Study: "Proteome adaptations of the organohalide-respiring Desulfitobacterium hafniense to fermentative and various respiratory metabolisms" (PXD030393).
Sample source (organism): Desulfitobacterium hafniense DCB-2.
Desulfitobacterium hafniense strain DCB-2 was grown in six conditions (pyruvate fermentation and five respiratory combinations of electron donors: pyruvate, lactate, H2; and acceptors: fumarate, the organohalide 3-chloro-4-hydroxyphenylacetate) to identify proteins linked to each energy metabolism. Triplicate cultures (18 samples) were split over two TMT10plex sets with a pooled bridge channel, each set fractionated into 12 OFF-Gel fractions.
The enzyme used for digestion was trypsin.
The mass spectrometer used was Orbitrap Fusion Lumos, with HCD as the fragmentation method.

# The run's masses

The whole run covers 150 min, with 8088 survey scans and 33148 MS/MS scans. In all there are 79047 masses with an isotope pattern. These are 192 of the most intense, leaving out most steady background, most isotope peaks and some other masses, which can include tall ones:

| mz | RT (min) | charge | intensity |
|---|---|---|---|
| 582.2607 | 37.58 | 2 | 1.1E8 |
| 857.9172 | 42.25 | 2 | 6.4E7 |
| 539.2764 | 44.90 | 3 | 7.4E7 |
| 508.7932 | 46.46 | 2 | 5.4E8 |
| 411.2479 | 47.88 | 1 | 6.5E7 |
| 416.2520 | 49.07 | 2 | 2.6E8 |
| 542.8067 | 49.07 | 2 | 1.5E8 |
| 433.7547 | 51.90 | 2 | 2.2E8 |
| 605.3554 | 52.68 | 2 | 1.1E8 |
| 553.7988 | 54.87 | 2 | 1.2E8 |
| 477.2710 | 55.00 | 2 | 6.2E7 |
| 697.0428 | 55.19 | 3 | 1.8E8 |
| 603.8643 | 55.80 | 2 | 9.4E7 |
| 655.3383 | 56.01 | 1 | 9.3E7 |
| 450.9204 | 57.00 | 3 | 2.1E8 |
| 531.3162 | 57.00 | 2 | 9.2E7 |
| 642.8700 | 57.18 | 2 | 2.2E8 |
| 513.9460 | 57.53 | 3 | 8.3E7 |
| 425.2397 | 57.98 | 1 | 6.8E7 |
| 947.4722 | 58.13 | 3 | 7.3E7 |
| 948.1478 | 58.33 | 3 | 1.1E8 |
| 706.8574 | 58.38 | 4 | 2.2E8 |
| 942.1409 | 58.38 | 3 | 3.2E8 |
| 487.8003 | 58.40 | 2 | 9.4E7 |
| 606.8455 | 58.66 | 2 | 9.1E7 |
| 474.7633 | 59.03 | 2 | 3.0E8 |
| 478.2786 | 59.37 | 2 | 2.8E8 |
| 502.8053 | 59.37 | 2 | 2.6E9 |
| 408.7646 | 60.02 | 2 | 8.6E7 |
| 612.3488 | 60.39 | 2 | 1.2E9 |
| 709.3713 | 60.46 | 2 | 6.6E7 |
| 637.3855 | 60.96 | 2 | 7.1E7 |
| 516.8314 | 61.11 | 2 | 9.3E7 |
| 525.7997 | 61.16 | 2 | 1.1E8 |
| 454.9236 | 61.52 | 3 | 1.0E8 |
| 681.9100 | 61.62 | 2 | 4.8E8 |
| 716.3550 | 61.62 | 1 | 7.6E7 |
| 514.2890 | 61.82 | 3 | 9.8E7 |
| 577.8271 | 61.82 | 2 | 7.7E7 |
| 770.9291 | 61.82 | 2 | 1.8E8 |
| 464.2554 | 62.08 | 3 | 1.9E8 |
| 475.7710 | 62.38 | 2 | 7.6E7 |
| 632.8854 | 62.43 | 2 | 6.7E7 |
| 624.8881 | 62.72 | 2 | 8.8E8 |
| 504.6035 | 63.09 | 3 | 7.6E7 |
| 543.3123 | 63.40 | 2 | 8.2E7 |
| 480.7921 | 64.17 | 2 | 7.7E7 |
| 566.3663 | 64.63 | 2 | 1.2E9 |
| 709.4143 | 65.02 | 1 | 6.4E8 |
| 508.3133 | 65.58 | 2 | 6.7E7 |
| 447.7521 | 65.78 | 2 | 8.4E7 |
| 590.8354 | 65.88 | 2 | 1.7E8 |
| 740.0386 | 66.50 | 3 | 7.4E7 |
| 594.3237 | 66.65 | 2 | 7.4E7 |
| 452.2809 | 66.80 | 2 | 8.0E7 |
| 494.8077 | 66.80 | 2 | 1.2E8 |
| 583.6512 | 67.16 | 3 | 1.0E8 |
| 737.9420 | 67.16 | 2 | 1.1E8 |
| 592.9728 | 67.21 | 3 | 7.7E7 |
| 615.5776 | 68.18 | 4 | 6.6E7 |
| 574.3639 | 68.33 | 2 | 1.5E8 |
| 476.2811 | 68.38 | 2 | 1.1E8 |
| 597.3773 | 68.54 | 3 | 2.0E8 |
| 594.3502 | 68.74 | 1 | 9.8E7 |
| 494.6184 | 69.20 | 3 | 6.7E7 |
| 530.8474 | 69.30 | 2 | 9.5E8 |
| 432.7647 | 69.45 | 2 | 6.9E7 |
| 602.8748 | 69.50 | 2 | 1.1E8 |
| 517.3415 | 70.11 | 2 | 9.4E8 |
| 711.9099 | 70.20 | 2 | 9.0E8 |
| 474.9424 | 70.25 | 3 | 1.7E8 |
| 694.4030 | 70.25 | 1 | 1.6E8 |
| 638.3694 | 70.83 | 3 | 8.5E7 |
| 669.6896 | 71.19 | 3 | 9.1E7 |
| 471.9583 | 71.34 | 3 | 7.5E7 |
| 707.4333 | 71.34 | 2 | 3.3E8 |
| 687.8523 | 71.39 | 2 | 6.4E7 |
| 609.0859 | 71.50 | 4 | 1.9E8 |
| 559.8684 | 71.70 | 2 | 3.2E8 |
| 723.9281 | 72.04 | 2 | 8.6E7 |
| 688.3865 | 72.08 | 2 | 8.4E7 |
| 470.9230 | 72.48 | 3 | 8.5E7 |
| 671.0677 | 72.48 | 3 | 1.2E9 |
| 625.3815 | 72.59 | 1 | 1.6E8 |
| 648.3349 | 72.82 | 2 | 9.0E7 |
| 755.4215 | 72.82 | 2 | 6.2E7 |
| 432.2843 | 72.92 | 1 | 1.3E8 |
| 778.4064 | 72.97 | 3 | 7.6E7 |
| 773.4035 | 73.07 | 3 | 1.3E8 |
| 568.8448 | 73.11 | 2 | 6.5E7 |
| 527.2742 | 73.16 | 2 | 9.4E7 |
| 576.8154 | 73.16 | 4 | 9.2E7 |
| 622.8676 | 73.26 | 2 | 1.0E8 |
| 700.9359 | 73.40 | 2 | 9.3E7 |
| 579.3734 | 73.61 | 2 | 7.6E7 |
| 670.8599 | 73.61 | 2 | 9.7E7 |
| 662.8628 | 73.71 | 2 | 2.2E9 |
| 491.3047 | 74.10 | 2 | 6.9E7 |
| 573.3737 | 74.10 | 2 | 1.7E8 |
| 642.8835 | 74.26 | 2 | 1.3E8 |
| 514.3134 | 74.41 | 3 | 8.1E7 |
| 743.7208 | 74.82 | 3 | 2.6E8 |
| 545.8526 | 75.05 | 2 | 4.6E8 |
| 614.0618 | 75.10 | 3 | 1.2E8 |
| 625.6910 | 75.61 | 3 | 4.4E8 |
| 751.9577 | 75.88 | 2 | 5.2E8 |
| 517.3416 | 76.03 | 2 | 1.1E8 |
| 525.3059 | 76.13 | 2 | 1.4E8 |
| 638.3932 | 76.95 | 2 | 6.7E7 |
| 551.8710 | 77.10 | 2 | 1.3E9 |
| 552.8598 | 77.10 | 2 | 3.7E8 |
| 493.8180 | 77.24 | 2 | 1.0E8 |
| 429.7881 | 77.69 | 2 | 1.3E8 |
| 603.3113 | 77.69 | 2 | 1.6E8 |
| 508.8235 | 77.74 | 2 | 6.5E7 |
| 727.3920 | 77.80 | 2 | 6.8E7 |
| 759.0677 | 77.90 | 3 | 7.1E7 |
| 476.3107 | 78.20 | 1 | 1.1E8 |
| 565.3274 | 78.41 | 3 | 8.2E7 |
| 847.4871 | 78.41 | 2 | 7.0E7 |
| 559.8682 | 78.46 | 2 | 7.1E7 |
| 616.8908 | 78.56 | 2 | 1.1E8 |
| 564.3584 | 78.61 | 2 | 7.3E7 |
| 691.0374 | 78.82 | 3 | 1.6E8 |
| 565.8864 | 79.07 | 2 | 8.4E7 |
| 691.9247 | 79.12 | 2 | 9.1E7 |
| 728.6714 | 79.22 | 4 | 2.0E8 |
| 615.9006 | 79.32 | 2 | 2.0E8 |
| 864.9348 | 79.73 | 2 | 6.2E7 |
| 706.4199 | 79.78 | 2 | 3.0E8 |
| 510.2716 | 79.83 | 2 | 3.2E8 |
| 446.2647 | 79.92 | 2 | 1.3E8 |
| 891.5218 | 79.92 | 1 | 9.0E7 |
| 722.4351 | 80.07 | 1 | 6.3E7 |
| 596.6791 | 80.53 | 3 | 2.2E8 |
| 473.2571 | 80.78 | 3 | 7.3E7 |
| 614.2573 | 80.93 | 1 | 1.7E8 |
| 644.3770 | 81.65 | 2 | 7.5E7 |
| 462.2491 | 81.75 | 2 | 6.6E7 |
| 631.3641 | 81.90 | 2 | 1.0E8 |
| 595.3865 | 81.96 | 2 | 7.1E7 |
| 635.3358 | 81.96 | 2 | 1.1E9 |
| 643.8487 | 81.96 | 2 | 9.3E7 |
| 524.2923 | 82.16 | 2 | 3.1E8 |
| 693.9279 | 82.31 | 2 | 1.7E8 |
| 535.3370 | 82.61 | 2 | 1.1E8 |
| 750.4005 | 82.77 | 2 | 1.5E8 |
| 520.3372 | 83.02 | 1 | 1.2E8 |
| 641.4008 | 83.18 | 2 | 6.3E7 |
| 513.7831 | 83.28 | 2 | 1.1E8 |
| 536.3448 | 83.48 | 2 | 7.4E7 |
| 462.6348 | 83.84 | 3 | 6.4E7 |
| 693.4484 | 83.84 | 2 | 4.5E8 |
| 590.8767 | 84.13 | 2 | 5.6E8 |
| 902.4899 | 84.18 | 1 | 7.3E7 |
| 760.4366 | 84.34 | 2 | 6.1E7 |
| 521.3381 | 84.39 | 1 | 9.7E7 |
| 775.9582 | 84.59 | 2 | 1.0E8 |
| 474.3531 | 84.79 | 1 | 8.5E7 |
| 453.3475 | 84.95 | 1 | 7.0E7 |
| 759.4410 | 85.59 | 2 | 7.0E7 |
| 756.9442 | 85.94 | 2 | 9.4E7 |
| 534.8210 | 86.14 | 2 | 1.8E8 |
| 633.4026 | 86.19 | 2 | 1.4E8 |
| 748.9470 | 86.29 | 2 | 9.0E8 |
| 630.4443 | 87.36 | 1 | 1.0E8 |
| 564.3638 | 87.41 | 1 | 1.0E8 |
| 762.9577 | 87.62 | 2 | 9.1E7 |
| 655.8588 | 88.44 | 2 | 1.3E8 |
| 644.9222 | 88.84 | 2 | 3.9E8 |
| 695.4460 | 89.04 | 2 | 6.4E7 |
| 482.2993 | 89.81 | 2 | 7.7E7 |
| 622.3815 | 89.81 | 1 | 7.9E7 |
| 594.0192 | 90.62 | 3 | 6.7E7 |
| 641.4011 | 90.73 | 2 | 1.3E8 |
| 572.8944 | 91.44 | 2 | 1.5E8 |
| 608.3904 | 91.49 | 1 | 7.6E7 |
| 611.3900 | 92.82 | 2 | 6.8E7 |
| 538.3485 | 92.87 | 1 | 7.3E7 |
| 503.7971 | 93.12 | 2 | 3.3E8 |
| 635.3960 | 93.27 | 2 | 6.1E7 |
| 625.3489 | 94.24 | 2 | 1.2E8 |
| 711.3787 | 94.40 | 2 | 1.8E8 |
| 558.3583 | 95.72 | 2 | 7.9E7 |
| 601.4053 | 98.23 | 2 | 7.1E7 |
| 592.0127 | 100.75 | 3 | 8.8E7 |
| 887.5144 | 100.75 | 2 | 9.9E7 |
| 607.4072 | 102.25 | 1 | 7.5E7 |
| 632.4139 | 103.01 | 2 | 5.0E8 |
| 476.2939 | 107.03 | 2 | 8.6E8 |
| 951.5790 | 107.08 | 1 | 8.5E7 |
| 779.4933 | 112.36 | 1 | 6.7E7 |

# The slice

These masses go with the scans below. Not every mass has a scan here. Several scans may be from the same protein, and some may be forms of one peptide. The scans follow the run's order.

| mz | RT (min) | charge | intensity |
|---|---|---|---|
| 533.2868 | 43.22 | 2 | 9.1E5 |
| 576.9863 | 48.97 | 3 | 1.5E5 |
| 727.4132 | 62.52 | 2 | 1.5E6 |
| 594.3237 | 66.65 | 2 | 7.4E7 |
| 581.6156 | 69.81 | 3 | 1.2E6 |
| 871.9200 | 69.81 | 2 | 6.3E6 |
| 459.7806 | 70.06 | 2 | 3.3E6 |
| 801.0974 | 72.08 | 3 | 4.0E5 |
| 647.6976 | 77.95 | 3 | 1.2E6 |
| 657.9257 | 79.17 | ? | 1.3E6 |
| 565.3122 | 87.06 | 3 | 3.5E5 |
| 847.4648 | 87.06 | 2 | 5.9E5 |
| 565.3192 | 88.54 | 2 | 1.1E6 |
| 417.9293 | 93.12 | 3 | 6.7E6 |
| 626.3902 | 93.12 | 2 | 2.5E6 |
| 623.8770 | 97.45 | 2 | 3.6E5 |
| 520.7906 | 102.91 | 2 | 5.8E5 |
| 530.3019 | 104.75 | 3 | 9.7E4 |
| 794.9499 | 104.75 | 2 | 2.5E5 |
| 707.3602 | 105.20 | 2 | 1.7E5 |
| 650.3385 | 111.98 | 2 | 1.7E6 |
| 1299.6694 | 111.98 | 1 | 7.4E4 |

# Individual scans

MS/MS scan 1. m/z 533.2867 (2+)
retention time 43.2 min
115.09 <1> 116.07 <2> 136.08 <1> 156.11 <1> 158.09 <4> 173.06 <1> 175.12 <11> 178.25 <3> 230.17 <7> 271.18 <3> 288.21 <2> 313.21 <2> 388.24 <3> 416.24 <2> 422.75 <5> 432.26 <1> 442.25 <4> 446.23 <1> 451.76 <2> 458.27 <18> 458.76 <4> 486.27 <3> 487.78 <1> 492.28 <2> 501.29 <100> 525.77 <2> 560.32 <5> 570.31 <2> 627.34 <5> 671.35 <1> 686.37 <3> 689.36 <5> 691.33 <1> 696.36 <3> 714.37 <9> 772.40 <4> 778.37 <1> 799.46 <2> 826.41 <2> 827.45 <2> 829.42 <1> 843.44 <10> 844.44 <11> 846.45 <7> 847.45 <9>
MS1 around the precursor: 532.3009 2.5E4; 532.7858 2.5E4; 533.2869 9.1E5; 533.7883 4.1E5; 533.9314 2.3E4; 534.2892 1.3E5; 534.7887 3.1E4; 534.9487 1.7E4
Peptide: (+229.16)-M(+15.99)EQGSLR (90%)
From: Aspartyl/glutamyl-tRNA(Asn/Gln) amidotransferase subunit B (gatB, B8FXM2)
Labelled peaks:
ion	m/z
y1-NH3	158.09
y1	175.12
whole tag	230.17
y2-NH3	271.18
y2	288.21
y4	432.26
b2-CH4SO	442.25
p-CH4SO 2+	501.29
y5	560.32
b3-CH4SO	570.31
b4-CH4SO	627.34
y6-H2O	671.35
y6	689.36
b4	691.33
b5-CH4SO	714.37
b5	778.37
b6-CH4SO	827.45

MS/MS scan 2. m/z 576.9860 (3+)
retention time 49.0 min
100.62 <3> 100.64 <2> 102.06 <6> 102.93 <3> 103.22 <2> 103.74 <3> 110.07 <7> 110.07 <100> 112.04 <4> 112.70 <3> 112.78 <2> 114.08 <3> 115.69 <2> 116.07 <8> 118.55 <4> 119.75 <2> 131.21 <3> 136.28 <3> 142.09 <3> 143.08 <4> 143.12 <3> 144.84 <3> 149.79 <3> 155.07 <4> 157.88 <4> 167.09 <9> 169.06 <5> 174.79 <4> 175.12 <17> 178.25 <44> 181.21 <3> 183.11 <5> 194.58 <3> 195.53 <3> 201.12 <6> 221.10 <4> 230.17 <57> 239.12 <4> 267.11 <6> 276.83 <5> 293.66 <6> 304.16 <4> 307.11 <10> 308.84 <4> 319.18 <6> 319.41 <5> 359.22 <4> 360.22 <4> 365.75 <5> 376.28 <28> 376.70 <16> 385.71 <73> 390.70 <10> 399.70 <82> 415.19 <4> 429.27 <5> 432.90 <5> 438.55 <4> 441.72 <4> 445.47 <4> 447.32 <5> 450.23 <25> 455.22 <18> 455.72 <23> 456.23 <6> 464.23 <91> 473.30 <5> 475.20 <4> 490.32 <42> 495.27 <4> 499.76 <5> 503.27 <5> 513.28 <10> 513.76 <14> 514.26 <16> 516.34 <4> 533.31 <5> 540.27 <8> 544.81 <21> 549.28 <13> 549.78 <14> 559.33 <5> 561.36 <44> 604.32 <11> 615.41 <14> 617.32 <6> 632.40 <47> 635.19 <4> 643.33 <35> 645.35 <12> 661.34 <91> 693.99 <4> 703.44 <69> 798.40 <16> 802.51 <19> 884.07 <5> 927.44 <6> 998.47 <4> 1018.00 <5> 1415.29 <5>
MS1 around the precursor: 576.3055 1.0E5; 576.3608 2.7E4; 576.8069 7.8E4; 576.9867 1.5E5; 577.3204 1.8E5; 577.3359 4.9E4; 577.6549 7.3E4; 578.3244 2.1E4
Peptide: unidentified

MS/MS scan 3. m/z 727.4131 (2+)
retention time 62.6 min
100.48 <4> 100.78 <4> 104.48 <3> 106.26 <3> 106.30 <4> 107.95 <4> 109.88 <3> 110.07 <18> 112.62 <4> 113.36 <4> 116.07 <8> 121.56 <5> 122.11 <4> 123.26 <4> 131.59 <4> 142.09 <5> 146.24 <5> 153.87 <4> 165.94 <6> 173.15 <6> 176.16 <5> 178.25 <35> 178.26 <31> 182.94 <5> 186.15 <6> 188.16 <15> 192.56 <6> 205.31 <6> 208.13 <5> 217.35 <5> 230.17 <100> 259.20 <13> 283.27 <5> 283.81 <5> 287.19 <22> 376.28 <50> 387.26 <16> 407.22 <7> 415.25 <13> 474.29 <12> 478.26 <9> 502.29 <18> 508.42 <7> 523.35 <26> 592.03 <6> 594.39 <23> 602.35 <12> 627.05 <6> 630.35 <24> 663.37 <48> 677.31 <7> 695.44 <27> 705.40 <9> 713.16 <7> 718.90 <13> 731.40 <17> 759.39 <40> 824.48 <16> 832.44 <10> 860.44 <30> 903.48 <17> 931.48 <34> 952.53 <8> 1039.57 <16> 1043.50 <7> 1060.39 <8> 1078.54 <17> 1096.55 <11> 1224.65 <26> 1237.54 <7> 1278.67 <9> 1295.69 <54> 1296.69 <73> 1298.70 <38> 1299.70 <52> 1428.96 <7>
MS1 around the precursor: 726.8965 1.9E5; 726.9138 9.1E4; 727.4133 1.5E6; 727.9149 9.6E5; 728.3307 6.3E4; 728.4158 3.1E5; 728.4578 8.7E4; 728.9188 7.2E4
Peptide: (+229.16)-GQSQETAFK(+229.16) (99%)
From: Flagellar Assembly Protein A N-terminal region domain-containing protein (Dhaf_4099, B8FTL6)
Labelled peaks:
ion	m/z
whole tag	230.17
a1	259.20
b1	287.19
y1	376.28
a2	387.26
b2	415.25
a3	474.29
b3	502.29
y2	523.35
y3	594.39
a4	602.35
b4	630.35
y4	695.44
p-NH3 2+	718.90
a5	731.40
b5	759.39
y5	824.48
a6	832.44
b6	860.44
a7	903.48
b7	931.48
y6	952.53
y7	1039.57
b8	1078.54

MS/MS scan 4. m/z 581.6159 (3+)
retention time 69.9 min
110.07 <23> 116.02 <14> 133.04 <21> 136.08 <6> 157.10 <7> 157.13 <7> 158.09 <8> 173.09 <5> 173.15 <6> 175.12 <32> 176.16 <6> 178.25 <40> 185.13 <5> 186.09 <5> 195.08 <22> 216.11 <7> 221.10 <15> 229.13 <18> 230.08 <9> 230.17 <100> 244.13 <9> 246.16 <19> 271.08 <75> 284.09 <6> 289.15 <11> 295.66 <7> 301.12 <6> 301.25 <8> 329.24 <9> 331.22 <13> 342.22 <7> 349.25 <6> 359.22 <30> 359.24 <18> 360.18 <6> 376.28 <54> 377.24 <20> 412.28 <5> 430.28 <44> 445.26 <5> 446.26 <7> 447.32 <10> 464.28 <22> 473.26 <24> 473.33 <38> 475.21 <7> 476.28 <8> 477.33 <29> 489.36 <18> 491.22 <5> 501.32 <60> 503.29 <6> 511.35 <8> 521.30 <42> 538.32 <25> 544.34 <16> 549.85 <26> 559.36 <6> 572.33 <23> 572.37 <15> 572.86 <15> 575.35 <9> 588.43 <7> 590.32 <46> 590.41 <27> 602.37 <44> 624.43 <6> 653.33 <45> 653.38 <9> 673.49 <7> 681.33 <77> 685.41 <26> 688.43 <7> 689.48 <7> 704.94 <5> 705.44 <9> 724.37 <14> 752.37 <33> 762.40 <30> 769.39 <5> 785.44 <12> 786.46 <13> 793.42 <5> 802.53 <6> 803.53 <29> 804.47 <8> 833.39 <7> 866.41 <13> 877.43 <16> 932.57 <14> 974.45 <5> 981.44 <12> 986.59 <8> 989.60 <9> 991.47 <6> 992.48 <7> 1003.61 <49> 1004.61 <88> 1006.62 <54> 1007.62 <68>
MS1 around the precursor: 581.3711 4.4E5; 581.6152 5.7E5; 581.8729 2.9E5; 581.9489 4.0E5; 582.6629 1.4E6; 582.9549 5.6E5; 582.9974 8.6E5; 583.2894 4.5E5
Peptide: (+229.16)-FSGC(+57.02)ANDC(+57.02)TAAIAR (99%)
From: Sulfite reductase, dissimilatory-type alpha subunit (Dhaf_0252, B8G0Q1)
Labelled peaks:
ion	m/z
immonium C(cam)	133.04
y1-NH3	158.09
y1	175.12
y2-NH3	229.13
whole tag	230.17
internal TAA	244.13
y2	246.16
internal AND	301.12
y3-NH3	342.22
a1	349.25
y3	359.24
b1	377.24
y4	430.28
b2-H2O	446.26
b2	464.28
y5	501.32
b3-H2O	503.29
b3	521.30
y6	602.37
a4	653.33
b4	681.33
a5	724.37
b5	752.37
y7	762.40
b6	866.41
y8	877.43
y9-NH3	974.45
b7	981.44
y9	991.47

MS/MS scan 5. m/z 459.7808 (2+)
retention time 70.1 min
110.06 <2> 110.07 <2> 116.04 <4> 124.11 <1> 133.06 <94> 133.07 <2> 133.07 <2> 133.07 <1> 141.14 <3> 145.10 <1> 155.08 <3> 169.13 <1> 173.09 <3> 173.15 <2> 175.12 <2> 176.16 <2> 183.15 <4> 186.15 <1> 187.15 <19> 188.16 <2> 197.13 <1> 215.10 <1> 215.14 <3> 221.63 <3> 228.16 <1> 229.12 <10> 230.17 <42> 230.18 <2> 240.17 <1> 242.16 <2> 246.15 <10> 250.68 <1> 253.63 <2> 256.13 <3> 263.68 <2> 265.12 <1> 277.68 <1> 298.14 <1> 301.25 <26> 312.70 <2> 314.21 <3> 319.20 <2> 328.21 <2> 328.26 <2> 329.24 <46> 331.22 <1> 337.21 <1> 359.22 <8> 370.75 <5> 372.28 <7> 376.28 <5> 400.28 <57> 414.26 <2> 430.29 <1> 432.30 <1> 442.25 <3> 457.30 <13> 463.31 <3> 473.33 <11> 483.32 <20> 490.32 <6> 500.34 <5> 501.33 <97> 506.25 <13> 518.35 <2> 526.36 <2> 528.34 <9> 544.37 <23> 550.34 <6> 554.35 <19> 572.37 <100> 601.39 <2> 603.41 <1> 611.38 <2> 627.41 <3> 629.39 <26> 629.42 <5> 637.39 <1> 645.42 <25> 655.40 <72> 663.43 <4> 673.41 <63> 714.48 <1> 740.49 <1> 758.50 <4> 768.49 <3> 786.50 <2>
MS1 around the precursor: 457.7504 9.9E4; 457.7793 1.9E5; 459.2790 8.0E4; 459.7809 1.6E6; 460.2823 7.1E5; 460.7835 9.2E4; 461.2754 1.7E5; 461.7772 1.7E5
Peptide: (+42.01)-AAAISSK(+229.16) (30%)
From: Uncharacterized protein (DSY3842, Q24QR1), if the peptide is right
Labelled peaks:
ion	m/z
whole tag	230.17
b3	256.13
y1	376.28
y2	463.31
y3	550.34
y4-H2O	645.42
y4	663.43

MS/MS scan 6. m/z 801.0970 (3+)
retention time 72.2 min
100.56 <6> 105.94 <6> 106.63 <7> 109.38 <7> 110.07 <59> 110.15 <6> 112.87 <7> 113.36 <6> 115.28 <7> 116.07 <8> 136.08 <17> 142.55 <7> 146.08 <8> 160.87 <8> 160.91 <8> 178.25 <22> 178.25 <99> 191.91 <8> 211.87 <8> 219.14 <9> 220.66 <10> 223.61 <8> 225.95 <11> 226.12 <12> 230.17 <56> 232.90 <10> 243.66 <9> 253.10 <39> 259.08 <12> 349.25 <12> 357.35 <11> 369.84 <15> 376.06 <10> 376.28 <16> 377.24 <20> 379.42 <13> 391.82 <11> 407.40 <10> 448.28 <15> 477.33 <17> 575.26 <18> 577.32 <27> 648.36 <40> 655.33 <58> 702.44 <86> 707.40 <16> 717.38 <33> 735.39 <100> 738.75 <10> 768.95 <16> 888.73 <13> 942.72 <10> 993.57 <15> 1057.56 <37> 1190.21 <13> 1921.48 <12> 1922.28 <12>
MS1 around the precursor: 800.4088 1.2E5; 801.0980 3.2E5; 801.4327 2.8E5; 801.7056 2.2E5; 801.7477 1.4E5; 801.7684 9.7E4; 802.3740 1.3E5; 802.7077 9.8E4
Peptide: (+229.16)-FAEASPPQHDVYQPQTK(+229.16) (99%)
From: Prokaryotic membrane lipoprotein lipid attachment site profile (Dhaf_4875, B8G0D3)
Labelled peaks:
ion	m/z
immonium H	110.07
immonium Y	136.08
internal PQ	226.12
whole tag	230.17
internal HD	253.10
a1	349.25
y1	376.28
b1	377.24
b2	448.28
y2	477.33
internal PPQHD	575.26
b3	577.32
b4	648.36
b10 2+	655.33
y4	702.44
a5	707.40
b5-H2O	717.38
b5	735.39
y6	993.57
b8	1057.56

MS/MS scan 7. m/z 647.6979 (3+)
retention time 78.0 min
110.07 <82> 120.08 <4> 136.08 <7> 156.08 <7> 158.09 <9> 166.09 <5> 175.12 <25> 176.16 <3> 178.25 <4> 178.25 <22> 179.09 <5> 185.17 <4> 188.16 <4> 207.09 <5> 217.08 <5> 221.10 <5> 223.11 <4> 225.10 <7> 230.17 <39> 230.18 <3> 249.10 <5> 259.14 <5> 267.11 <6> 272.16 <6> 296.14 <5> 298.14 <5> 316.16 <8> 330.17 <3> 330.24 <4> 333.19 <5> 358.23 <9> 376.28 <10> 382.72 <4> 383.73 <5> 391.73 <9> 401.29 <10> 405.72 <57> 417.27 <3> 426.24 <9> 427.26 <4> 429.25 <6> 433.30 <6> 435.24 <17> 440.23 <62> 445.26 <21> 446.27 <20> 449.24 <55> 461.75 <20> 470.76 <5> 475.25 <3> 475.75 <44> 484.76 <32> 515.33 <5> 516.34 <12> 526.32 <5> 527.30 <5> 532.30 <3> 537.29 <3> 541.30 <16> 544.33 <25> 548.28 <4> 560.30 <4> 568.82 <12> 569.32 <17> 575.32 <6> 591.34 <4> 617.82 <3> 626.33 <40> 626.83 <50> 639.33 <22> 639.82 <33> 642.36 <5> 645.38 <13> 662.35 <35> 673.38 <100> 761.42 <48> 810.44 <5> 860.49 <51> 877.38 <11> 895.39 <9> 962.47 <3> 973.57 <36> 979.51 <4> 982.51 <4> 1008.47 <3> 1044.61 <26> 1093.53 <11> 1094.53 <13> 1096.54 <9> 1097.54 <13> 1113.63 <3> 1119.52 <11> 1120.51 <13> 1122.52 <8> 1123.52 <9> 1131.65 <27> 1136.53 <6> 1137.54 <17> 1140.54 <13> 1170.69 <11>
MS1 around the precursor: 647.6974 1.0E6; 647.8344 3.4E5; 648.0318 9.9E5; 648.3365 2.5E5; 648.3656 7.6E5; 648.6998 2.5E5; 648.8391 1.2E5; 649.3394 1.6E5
Peptide: (+229.16)-QSVEHSALVVSELGTR (99%)
From: Methyl-accepting chemotaxis sensory transducer (Dhaf_3774, B8FRN0)
Labelled peaks:
ion	m/z
immonium H	110.07
y1-NH3	158.09
y1	175.12
internal HS-H2O	207.09
internal SE	217.08
internal HS	225.10
whole tag	230.17
internal EH-H2O	249.10
y2-NH3	259.14
internal EH	267.11
internal SAL	272.16
internal HSA	296.14
y3-NH3	316.16
internal SEL	330.17
a1	330.24
y3	333.19
b1	358.23
b5 2+	405.72
a2	417.27
b2-H2O	427.26
y4-NH3	429.25
b6-H2O 2+	440.23
b2	445.26
y4	446.27
b6 2+	449.24
b7-H2O 2+	475.75
b7 2+	484.76
a3	516.34
b3-H2O	526.32
b3-NH3	527.30
b8-H2O 2+	532.30
b8 2+	541.30
b3	544.33
y5	575.32
a4	645.38
y6	662.35
b4	673.38
y7	761.42
b5	810.44
y8	860.49
y9	973.57
y10	1044.61
y11-H2O	1113.63
y11	1131.65

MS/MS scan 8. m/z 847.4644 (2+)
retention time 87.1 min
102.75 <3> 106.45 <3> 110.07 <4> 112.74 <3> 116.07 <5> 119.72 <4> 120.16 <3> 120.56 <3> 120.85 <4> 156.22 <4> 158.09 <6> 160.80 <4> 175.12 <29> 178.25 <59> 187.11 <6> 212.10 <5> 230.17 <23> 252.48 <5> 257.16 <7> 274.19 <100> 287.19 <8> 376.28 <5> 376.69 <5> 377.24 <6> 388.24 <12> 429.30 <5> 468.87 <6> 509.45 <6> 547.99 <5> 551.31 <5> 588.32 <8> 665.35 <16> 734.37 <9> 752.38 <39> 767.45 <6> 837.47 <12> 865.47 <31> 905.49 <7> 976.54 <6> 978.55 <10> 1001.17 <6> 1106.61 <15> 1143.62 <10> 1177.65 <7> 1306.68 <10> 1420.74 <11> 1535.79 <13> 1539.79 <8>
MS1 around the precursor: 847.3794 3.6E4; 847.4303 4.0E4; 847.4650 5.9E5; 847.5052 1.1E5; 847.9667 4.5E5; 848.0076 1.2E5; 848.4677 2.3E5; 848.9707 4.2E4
Peptide: (+229.16)-GTYNSIIQAAGDVR (99%)
From: Flagellar Assembly Protein A N-terminal region domain-containing protein (Dhaf_4099, B8FTL6)
Labelled peaks:
ion	m/z
y1-NH3	158.09
y1	175.12
whole tag	230.17
y2-NH3	257.16
y2	274.19
b1	287.19
b2	388.24
b3	551.31
y6	588.32
b4	665.35
b5-H2O	734.37
b5	752.38
a6	837.47
b6	865.47
b7	978.55
b8	1106.61
y11	1143.62
b9	1177.65
y12	1306.68
b12	1420.74

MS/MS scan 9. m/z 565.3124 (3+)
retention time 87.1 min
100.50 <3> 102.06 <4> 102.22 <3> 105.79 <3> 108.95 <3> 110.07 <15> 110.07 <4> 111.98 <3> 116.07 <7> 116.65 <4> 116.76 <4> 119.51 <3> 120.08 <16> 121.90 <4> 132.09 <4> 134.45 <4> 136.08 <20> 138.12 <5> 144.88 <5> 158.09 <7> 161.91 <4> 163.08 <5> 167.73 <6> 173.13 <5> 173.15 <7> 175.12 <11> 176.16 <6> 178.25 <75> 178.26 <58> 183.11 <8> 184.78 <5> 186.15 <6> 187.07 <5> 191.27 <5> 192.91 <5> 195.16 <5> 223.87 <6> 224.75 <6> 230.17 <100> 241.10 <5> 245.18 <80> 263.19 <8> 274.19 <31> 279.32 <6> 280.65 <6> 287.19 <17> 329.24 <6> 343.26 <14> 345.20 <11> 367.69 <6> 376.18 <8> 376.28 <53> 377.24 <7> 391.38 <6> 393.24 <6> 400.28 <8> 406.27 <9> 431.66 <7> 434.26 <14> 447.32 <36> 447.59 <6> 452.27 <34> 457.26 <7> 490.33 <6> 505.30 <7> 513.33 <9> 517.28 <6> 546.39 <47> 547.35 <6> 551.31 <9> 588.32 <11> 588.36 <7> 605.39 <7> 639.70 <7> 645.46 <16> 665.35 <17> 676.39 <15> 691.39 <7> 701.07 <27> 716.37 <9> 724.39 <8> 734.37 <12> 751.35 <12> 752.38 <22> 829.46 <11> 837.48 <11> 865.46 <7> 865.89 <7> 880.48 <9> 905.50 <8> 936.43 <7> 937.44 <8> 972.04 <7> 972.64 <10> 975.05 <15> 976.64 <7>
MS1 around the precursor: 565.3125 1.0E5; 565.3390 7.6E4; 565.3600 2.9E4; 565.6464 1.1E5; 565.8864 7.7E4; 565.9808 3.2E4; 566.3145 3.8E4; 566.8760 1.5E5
Same neutral mass as scan 8, in a different charge state and at about the same time. Shared peaks include scan 8's b1, b3, b4, b5, b6, y1, y2 and y6.
Peptide: (+229.16)-GTYNSIIQAAGDVR (99%)
From: Flagellar Assembly Protein A N-terminal region domain-containing protein (Dhaf_4099, B8FTL6)
Labelled peaks:
ion	m/z
immonium Y	136.08
y1-NH3	158.09
y1	175.12
whole tag	230.17
y2	274.19
b1	287.19
y5	517.28
b3	551.31
y6	588.32
b4	665.35
y7	716.37
a5	724.39
b5-H2O	734.37
b5	752.38
y8	829.46
a6	837.48
b6	865.46

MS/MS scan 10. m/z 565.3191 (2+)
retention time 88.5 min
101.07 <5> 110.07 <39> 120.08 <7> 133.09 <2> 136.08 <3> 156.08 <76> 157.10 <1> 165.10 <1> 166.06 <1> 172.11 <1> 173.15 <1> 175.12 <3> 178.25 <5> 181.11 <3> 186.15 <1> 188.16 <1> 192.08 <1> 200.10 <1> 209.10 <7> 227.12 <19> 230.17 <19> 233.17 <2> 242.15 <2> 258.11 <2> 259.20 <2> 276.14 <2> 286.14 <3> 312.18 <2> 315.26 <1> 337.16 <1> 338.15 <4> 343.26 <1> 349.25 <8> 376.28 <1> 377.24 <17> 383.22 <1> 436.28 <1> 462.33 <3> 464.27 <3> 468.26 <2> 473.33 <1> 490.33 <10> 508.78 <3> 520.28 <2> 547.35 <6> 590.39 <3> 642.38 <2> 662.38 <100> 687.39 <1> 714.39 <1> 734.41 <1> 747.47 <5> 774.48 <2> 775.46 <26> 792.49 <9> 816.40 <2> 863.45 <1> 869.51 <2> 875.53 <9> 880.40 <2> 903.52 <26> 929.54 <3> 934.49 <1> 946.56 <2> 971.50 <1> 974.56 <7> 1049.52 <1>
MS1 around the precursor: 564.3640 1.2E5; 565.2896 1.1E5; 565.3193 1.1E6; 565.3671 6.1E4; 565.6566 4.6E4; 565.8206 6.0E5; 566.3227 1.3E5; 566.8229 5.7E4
Peptide: (+229.16)-FLGDLQAH (99%)
From: Flagellar Assembly Protein A N-terminal region domain-containing protein (Dhaf_4099, B8FTL6)
Labelled peaks:
ion	m/z
immonium Q	101.07
immonium H	110.07
immonium F	120.08
y1	156.08
internal QA-CO	172.11
internal QA	200.10
y2-H2O	209.10
y2	227.12
whole tag	230.17
internal LQ	242.15
internal LGD	286.14
y3-H2O	337.16
y3-NH3	338.15
a1	349.25
b1	377.24
a2	462.33
y4	468.26
b2	490.33
b3	547.35
b4	662.38
a5	747.47
b5	775.46
a6	875.53
b6	903.52
a7	946.56
b7	974.56

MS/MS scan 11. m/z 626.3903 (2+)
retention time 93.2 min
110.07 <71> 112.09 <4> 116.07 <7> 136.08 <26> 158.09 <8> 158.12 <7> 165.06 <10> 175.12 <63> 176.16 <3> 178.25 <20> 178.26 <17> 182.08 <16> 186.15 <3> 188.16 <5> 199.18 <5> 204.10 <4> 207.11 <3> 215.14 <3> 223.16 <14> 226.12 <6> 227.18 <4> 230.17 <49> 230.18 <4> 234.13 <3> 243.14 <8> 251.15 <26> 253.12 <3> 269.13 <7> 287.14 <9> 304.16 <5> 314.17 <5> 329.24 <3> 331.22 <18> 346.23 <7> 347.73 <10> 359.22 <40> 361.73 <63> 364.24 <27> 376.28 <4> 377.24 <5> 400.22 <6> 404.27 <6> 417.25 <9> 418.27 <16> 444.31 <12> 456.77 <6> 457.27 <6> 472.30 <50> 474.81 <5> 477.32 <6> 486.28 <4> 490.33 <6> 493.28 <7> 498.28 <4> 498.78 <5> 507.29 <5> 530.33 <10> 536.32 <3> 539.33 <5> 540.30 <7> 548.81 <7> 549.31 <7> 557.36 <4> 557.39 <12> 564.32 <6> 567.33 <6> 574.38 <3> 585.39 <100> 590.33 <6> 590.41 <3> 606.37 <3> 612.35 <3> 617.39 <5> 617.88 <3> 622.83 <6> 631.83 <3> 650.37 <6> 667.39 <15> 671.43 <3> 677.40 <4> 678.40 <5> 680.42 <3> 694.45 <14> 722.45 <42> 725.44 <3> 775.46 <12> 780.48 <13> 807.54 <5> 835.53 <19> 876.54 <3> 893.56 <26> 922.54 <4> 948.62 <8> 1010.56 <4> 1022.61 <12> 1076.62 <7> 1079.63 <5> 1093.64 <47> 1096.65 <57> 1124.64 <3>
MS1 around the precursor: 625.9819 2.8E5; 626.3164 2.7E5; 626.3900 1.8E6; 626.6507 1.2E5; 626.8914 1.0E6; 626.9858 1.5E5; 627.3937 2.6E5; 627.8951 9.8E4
Peptide: (+229.16)-ELLHLLER (99%)
From: Sulfite reductase, dissimilatory-type alpha subunit (Dhaf_0252, B8G0Q1)
Labelled peaks:
ion	m/z
immonium H	110.07
immonium R-NH3	112.09
y1-NH3	158.09
y1	175.12
internal LL-CO	199.18
internal LE-CO	215.14
internal LH-CO	223.16
internal LL	227.18
whole tag	230.17
internal LE	243.14
internal LH	251.15
y2-NH3	287.14
y2	304.16
a1	331.22
b1	359.22
b4 2+	361.73
internal LLH	364.24
y3-NH3	400.22
y3	417.25
b5 2+	418.27
a2	444.31
b2	472.30
b6 2+	474.81
internal LLHL	477.32
internal HLLE	493.28
y4	530.33
b7 2+	539.33
a3	557.39
b3	585.39
p-H2O 2+	617.39
p-NH3 2+	617.88
y5-NH3	650.37
y5	667.39
a4	694.45
b4	722.45
y6	780.48
a5	807.54
b5	835.53
y7-NH3	876.54
y7	893.56
b6	948.62

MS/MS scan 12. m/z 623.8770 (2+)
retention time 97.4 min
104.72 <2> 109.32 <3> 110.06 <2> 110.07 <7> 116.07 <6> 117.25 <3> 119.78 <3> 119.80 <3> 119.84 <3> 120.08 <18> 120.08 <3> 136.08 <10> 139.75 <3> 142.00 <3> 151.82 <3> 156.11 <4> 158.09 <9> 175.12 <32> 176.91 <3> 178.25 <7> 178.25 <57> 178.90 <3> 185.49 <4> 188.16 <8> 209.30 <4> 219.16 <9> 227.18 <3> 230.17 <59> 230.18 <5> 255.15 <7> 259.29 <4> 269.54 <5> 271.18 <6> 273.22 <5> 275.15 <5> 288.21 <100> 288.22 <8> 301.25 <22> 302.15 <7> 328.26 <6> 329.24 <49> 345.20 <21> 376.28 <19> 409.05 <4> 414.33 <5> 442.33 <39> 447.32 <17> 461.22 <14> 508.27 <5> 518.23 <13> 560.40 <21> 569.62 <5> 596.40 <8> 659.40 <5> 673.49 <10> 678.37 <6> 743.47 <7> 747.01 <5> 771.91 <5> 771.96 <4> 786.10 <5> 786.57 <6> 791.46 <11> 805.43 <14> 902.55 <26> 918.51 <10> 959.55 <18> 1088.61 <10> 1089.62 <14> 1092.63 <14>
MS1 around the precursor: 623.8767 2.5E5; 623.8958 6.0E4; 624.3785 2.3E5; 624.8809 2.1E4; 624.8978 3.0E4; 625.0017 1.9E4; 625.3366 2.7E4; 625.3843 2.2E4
Peptide: (+229.16)-VIPGFTDIR (99%)
From: 4Fe-4S ferredoxin iron-sulfur binding domain protein (Dhaf_2349, B8FTE6)
Labelled peaks:
ion	m/z
immonium F	120.08
y1-NH3	158.09
y1	175.12
whole tag	230.17
y2-NH3	271.18
y2	288.21
a1	301.25
internal PGF	302.15
b1	329.24
a2	414.33
b2	442.33
internal PGFTD	518.23
b4	596.40
b5	743.47
y7	805.43
y8	918.51
b7	959.55

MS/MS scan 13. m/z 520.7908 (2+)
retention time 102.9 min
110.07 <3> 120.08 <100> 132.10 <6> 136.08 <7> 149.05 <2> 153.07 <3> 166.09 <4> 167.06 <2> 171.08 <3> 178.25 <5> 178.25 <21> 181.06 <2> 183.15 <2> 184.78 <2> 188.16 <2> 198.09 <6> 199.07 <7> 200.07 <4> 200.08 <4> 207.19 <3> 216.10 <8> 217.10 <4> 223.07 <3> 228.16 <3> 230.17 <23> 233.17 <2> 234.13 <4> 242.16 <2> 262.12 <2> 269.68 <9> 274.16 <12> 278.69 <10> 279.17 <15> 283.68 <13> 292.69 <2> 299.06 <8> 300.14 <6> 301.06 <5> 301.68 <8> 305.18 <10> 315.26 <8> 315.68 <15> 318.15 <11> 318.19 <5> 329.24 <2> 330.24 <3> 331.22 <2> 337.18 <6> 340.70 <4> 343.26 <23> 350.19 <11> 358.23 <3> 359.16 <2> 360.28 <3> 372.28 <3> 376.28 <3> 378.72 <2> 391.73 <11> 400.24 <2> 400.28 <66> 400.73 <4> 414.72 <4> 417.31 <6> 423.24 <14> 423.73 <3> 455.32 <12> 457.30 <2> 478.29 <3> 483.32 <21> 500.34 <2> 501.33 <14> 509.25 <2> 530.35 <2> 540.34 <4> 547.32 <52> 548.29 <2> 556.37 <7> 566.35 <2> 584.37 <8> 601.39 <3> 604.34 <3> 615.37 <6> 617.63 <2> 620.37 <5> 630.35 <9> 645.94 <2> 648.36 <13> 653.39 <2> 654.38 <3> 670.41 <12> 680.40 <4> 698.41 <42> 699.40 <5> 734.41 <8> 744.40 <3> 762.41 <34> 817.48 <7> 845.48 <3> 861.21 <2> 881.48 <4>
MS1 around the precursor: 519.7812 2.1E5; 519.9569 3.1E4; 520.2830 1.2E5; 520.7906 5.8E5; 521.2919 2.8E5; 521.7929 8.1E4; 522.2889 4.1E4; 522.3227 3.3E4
Peptide: (+229.16)-LGM(+15.99)TNFL (99%)
From: Sulfite reductase, dissimilatory-type alpha subunit (Dhaf_0252, B8G0Q1)
Labelled peaks:
ion	m/z
immonium F	120.08
y1	132.10
whole tag	230.17
y2	279.17
a1	315.26
b1	343.26
a2	372.28
b2	400.28
b3-CH4SO	483.32
b3	547.32
b4-CH4SO	584.37
a4	620.37
b4-H2O	630.35
b4	648.36
b5-CH4SO	698.41
a5	734.41
b5-H2O	744.40
b5	762.41
b6-CH4SO	845.48

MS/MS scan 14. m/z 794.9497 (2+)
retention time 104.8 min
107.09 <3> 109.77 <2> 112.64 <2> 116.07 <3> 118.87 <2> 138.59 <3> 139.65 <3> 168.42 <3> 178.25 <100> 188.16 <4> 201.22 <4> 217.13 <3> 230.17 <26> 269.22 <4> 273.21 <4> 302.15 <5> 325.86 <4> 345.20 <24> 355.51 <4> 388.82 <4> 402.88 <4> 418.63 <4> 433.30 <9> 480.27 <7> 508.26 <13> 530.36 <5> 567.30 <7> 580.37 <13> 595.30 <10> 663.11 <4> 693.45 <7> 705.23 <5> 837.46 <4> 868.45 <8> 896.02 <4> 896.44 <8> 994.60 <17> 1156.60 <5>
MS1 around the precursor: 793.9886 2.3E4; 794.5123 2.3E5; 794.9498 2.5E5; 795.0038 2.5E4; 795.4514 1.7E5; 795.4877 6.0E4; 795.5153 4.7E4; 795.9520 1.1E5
Peptide: (+229.16)-DYSPGFLFGK(+229.16) (99%)
From: Peptidase U32 (Dhaf_3558, B8FQB5)
Labelled peaks:
ion	m/z
whole tag	230.17
internal PGF	302.15
b1	345.20
y2	433.30
a2	480.27
b2	508.26
a3	567.30
y3	580.37
b3	595.30
y4	693.45
a6	868.45
b6	896.44
y7	994.60
b8	1156.60

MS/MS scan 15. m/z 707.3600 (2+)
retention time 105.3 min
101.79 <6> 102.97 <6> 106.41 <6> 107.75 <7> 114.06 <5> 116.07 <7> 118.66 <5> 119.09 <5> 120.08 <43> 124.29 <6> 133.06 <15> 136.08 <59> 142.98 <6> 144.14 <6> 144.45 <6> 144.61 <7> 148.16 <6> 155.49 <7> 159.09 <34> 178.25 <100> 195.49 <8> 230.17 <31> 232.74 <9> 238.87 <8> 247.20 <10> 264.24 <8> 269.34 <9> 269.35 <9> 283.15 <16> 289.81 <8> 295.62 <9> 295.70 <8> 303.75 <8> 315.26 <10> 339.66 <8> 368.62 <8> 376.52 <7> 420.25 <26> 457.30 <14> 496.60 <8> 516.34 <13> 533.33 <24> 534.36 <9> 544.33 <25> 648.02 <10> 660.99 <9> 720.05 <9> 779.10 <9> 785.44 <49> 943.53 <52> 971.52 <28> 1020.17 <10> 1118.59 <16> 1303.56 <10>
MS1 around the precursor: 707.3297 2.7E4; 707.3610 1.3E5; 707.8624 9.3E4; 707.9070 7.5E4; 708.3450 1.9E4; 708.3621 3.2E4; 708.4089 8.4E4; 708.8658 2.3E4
Peptide: (+229.16)-INSPSGWFYN (99%)
From: Sulfite reductase, dissimilatory-type alpha subunit (Dhaf_0252, B8G0Q1)
Labelled peaks:
ion	m/z
immonium F	120.08
y1	133.06
immonium Y	136.08
immonium W	159.09
whole tag	230.17
a1	315.26
b2	457.30
a3	516.34
b3	544.33
b6	785.44
a7	943.53
b7	971.52
b8	1118.59

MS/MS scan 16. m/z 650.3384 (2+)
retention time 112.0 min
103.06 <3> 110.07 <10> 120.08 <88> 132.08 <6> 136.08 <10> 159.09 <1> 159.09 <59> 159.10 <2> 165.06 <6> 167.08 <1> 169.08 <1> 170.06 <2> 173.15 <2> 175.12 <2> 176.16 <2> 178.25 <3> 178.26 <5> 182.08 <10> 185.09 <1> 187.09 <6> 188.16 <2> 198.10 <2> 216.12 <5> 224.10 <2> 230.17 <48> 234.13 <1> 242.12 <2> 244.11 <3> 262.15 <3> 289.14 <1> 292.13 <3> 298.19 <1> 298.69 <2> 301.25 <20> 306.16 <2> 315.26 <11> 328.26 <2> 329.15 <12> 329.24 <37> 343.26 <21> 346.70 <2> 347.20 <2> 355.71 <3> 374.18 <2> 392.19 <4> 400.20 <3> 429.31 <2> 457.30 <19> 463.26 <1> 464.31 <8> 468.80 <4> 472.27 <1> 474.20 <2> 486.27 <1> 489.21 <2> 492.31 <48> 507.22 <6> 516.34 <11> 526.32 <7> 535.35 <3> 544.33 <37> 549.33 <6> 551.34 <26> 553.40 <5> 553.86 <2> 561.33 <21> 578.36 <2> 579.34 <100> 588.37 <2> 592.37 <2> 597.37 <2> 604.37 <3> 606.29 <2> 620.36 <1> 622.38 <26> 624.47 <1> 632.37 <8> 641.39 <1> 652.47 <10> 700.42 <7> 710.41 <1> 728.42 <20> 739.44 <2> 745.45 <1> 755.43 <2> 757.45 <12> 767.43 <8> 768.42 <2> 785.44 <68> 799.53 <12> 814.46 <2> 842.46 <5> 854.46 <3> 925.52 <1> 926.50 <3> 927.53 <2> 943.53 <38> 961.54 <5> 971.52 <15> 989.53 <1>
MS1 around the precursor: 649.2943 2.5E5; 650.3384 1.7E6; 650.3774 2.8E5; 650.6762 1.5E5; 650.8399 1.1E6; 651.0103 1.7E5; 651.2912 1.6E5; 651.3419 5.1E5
Relative to scan 15, this peptide measures about 114.04 Da lighter. Recurring here: scan 15's b2, b3, b6 and b7.
Peptide: (+229.16)-INSPSGWFY (99%)
From: Sulfite reductase, dissimilatory-type alpha subunit (Dhaf_0252, B8G0Q1)
Labelled peaks:
ion	m/z
immonium F	120.08
immonium Y	136.08
immonium W	159.09
internal SP-H2O	167.08
y1	182.08
internal SP	185.09
internal GW-CO	216.12
internal PSG-H2O	224.10
whole tag	230.17
internal PSG	242.12
internal GW	244.11
a1	315.26
y2	329.15
b1	343.26
a2	429.31
b2	457.30
a3	516.34
b3-H2O	526.32
b3	544.33
b4	641.39
a5	700.42
b5-H2O	710.41
b5	728.42
a6	757.45
b6-H2O	767.43
b6-NH3	768.42
b6	785.44
a7	943.53
b7	971.52

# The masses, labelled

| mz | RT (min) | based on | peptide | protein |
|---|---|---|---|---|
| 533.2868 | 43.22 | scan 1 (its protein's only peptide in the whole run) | (+229.16)-M(+15.99)EQGSLR | gatB (rests on one peptide) |
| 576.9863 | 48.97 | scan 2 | unknown | - |
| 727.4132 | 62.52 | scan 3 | (+229.16)-GQSQETAFK(+229.16) | Flagellar Assembly Protein A N-terminal region domain-containing protein (B8FTL6) |
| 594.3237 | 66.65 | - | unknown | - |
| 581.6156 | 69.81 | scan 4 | (+229.16)-FSGC(+57.02)ANDC(+57.02)TAAIAR | Sulfite reductase, dissimilatory-type alpha subunit (B8G0Q1) |
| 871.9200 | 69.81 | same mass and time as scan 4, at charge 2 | (+229.16)-FSGC(+57.02)ANDC(+57.02)TAAIAR | Sulfite reductase, dissimilatory-type alpha subunit (B8G0Q1) |
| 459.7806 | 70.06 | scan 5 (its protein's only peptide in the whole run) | (+42.01)-AAAISSK(+229.16) (only a guess) | Uncharacterized protein (Q24QR1), if the peptide is right (rests on one peptide) |
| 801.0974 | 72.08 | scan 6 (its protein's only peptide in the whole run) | (+229.16)-FAEASPPQHDVYQPQTK(+229.16) | Prokaryotic membrane lipoprotein lipid attachment site profile (B8G0D3) (rests on one peptide) |
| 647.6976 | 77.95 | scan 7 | (+229.16)-QSVEHSALVVSELGTR | Methyl-accepting chemotaxis sensory transducer (B8FRN0) |
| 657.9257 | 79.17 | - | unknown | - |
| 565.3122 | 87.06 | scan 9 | (+229.16)-GTYNSIIQAAGDVR | Flagellar Assembly Protein A N-terminal region domain-containing protein (B8FTL6) |
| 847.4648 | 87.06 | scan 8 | (+229.16)-GTYNSIIQAAGDVR | Flagellar Assembly Protein A N-terminal region domain-containing protein (B8FTL6) |
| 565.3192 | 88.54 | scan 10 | (+229.16)-FLGDLQAH | Flagellar Assembly Protein A N-terminal region domain-containing protein (B8FTL6) |
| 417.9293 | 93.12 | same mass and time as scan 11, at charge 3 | (+229.16)-ELLHLLER | Sulfite reductase, dissimilatory-type alpha subunit (B8G0Q1) |
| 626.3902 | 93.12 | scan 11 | (+229.16)-ELLHLLER | Sulfite reductase, dissimilatory-type alpha subunit (B8G0Q1) |
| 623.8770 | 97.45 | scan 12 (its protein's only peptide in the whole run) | (+229.16)-VIPGFTDIR | 4Fe-4S ferredoxin iron-sulfur binding domain protein (B8FTE6) (rests on one peptide) |
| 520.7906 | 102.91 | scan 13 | (+229.16)-LGM(+15.99)TNFL | Sulfite reductase, dissimilatory-type alpha subunit (B8G0Q1) |
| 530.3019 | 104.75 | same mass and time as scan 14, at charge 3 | (+229.16)-DYSPGFLFGK(+229.16) | Peptidase U32 (B8FQB5) |
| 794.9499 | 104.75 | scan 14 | (+229.16)-DYSPGFLFGK(+229.16) | Peptidase U32 (B8FQB5) |
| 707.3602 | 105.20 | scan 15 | (+229.16)-INSPSGWFYN | Sulfite reductase, dissimilatory-type alpha subunit (B8G0Q1) |
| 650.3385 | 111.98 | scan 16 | (+229.16)-INSPSGWFY | Sulfite reductase, dissimilatory-type alpha subunit (B8G0Q1) |
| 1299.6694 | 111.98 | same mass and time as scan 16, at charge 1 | (+229.16)-INSPSGWFY | Sulfite reductase, dissimilatory-type alpha subunit (B8G0Q1) |

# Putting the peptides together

- Scans 3, 8, 9 and 10: 3 peptides of Flagellar Assembly Protein A N-terminal region domain-containing protein (Dhaf_4099, B8FTL6). These scans cover residues 54-62, 140-147 and 503-516 of its 598 residues.
- Scans 4, 11, 13, 15 and 16: 5 peptides of Sulfite reductase, dissimilatory-type alpha subunit (Dhaf_0252, B8G0Q1). These scans cover residues 36-43, 89-98, 204-217 and 361-367 of its 397 residues.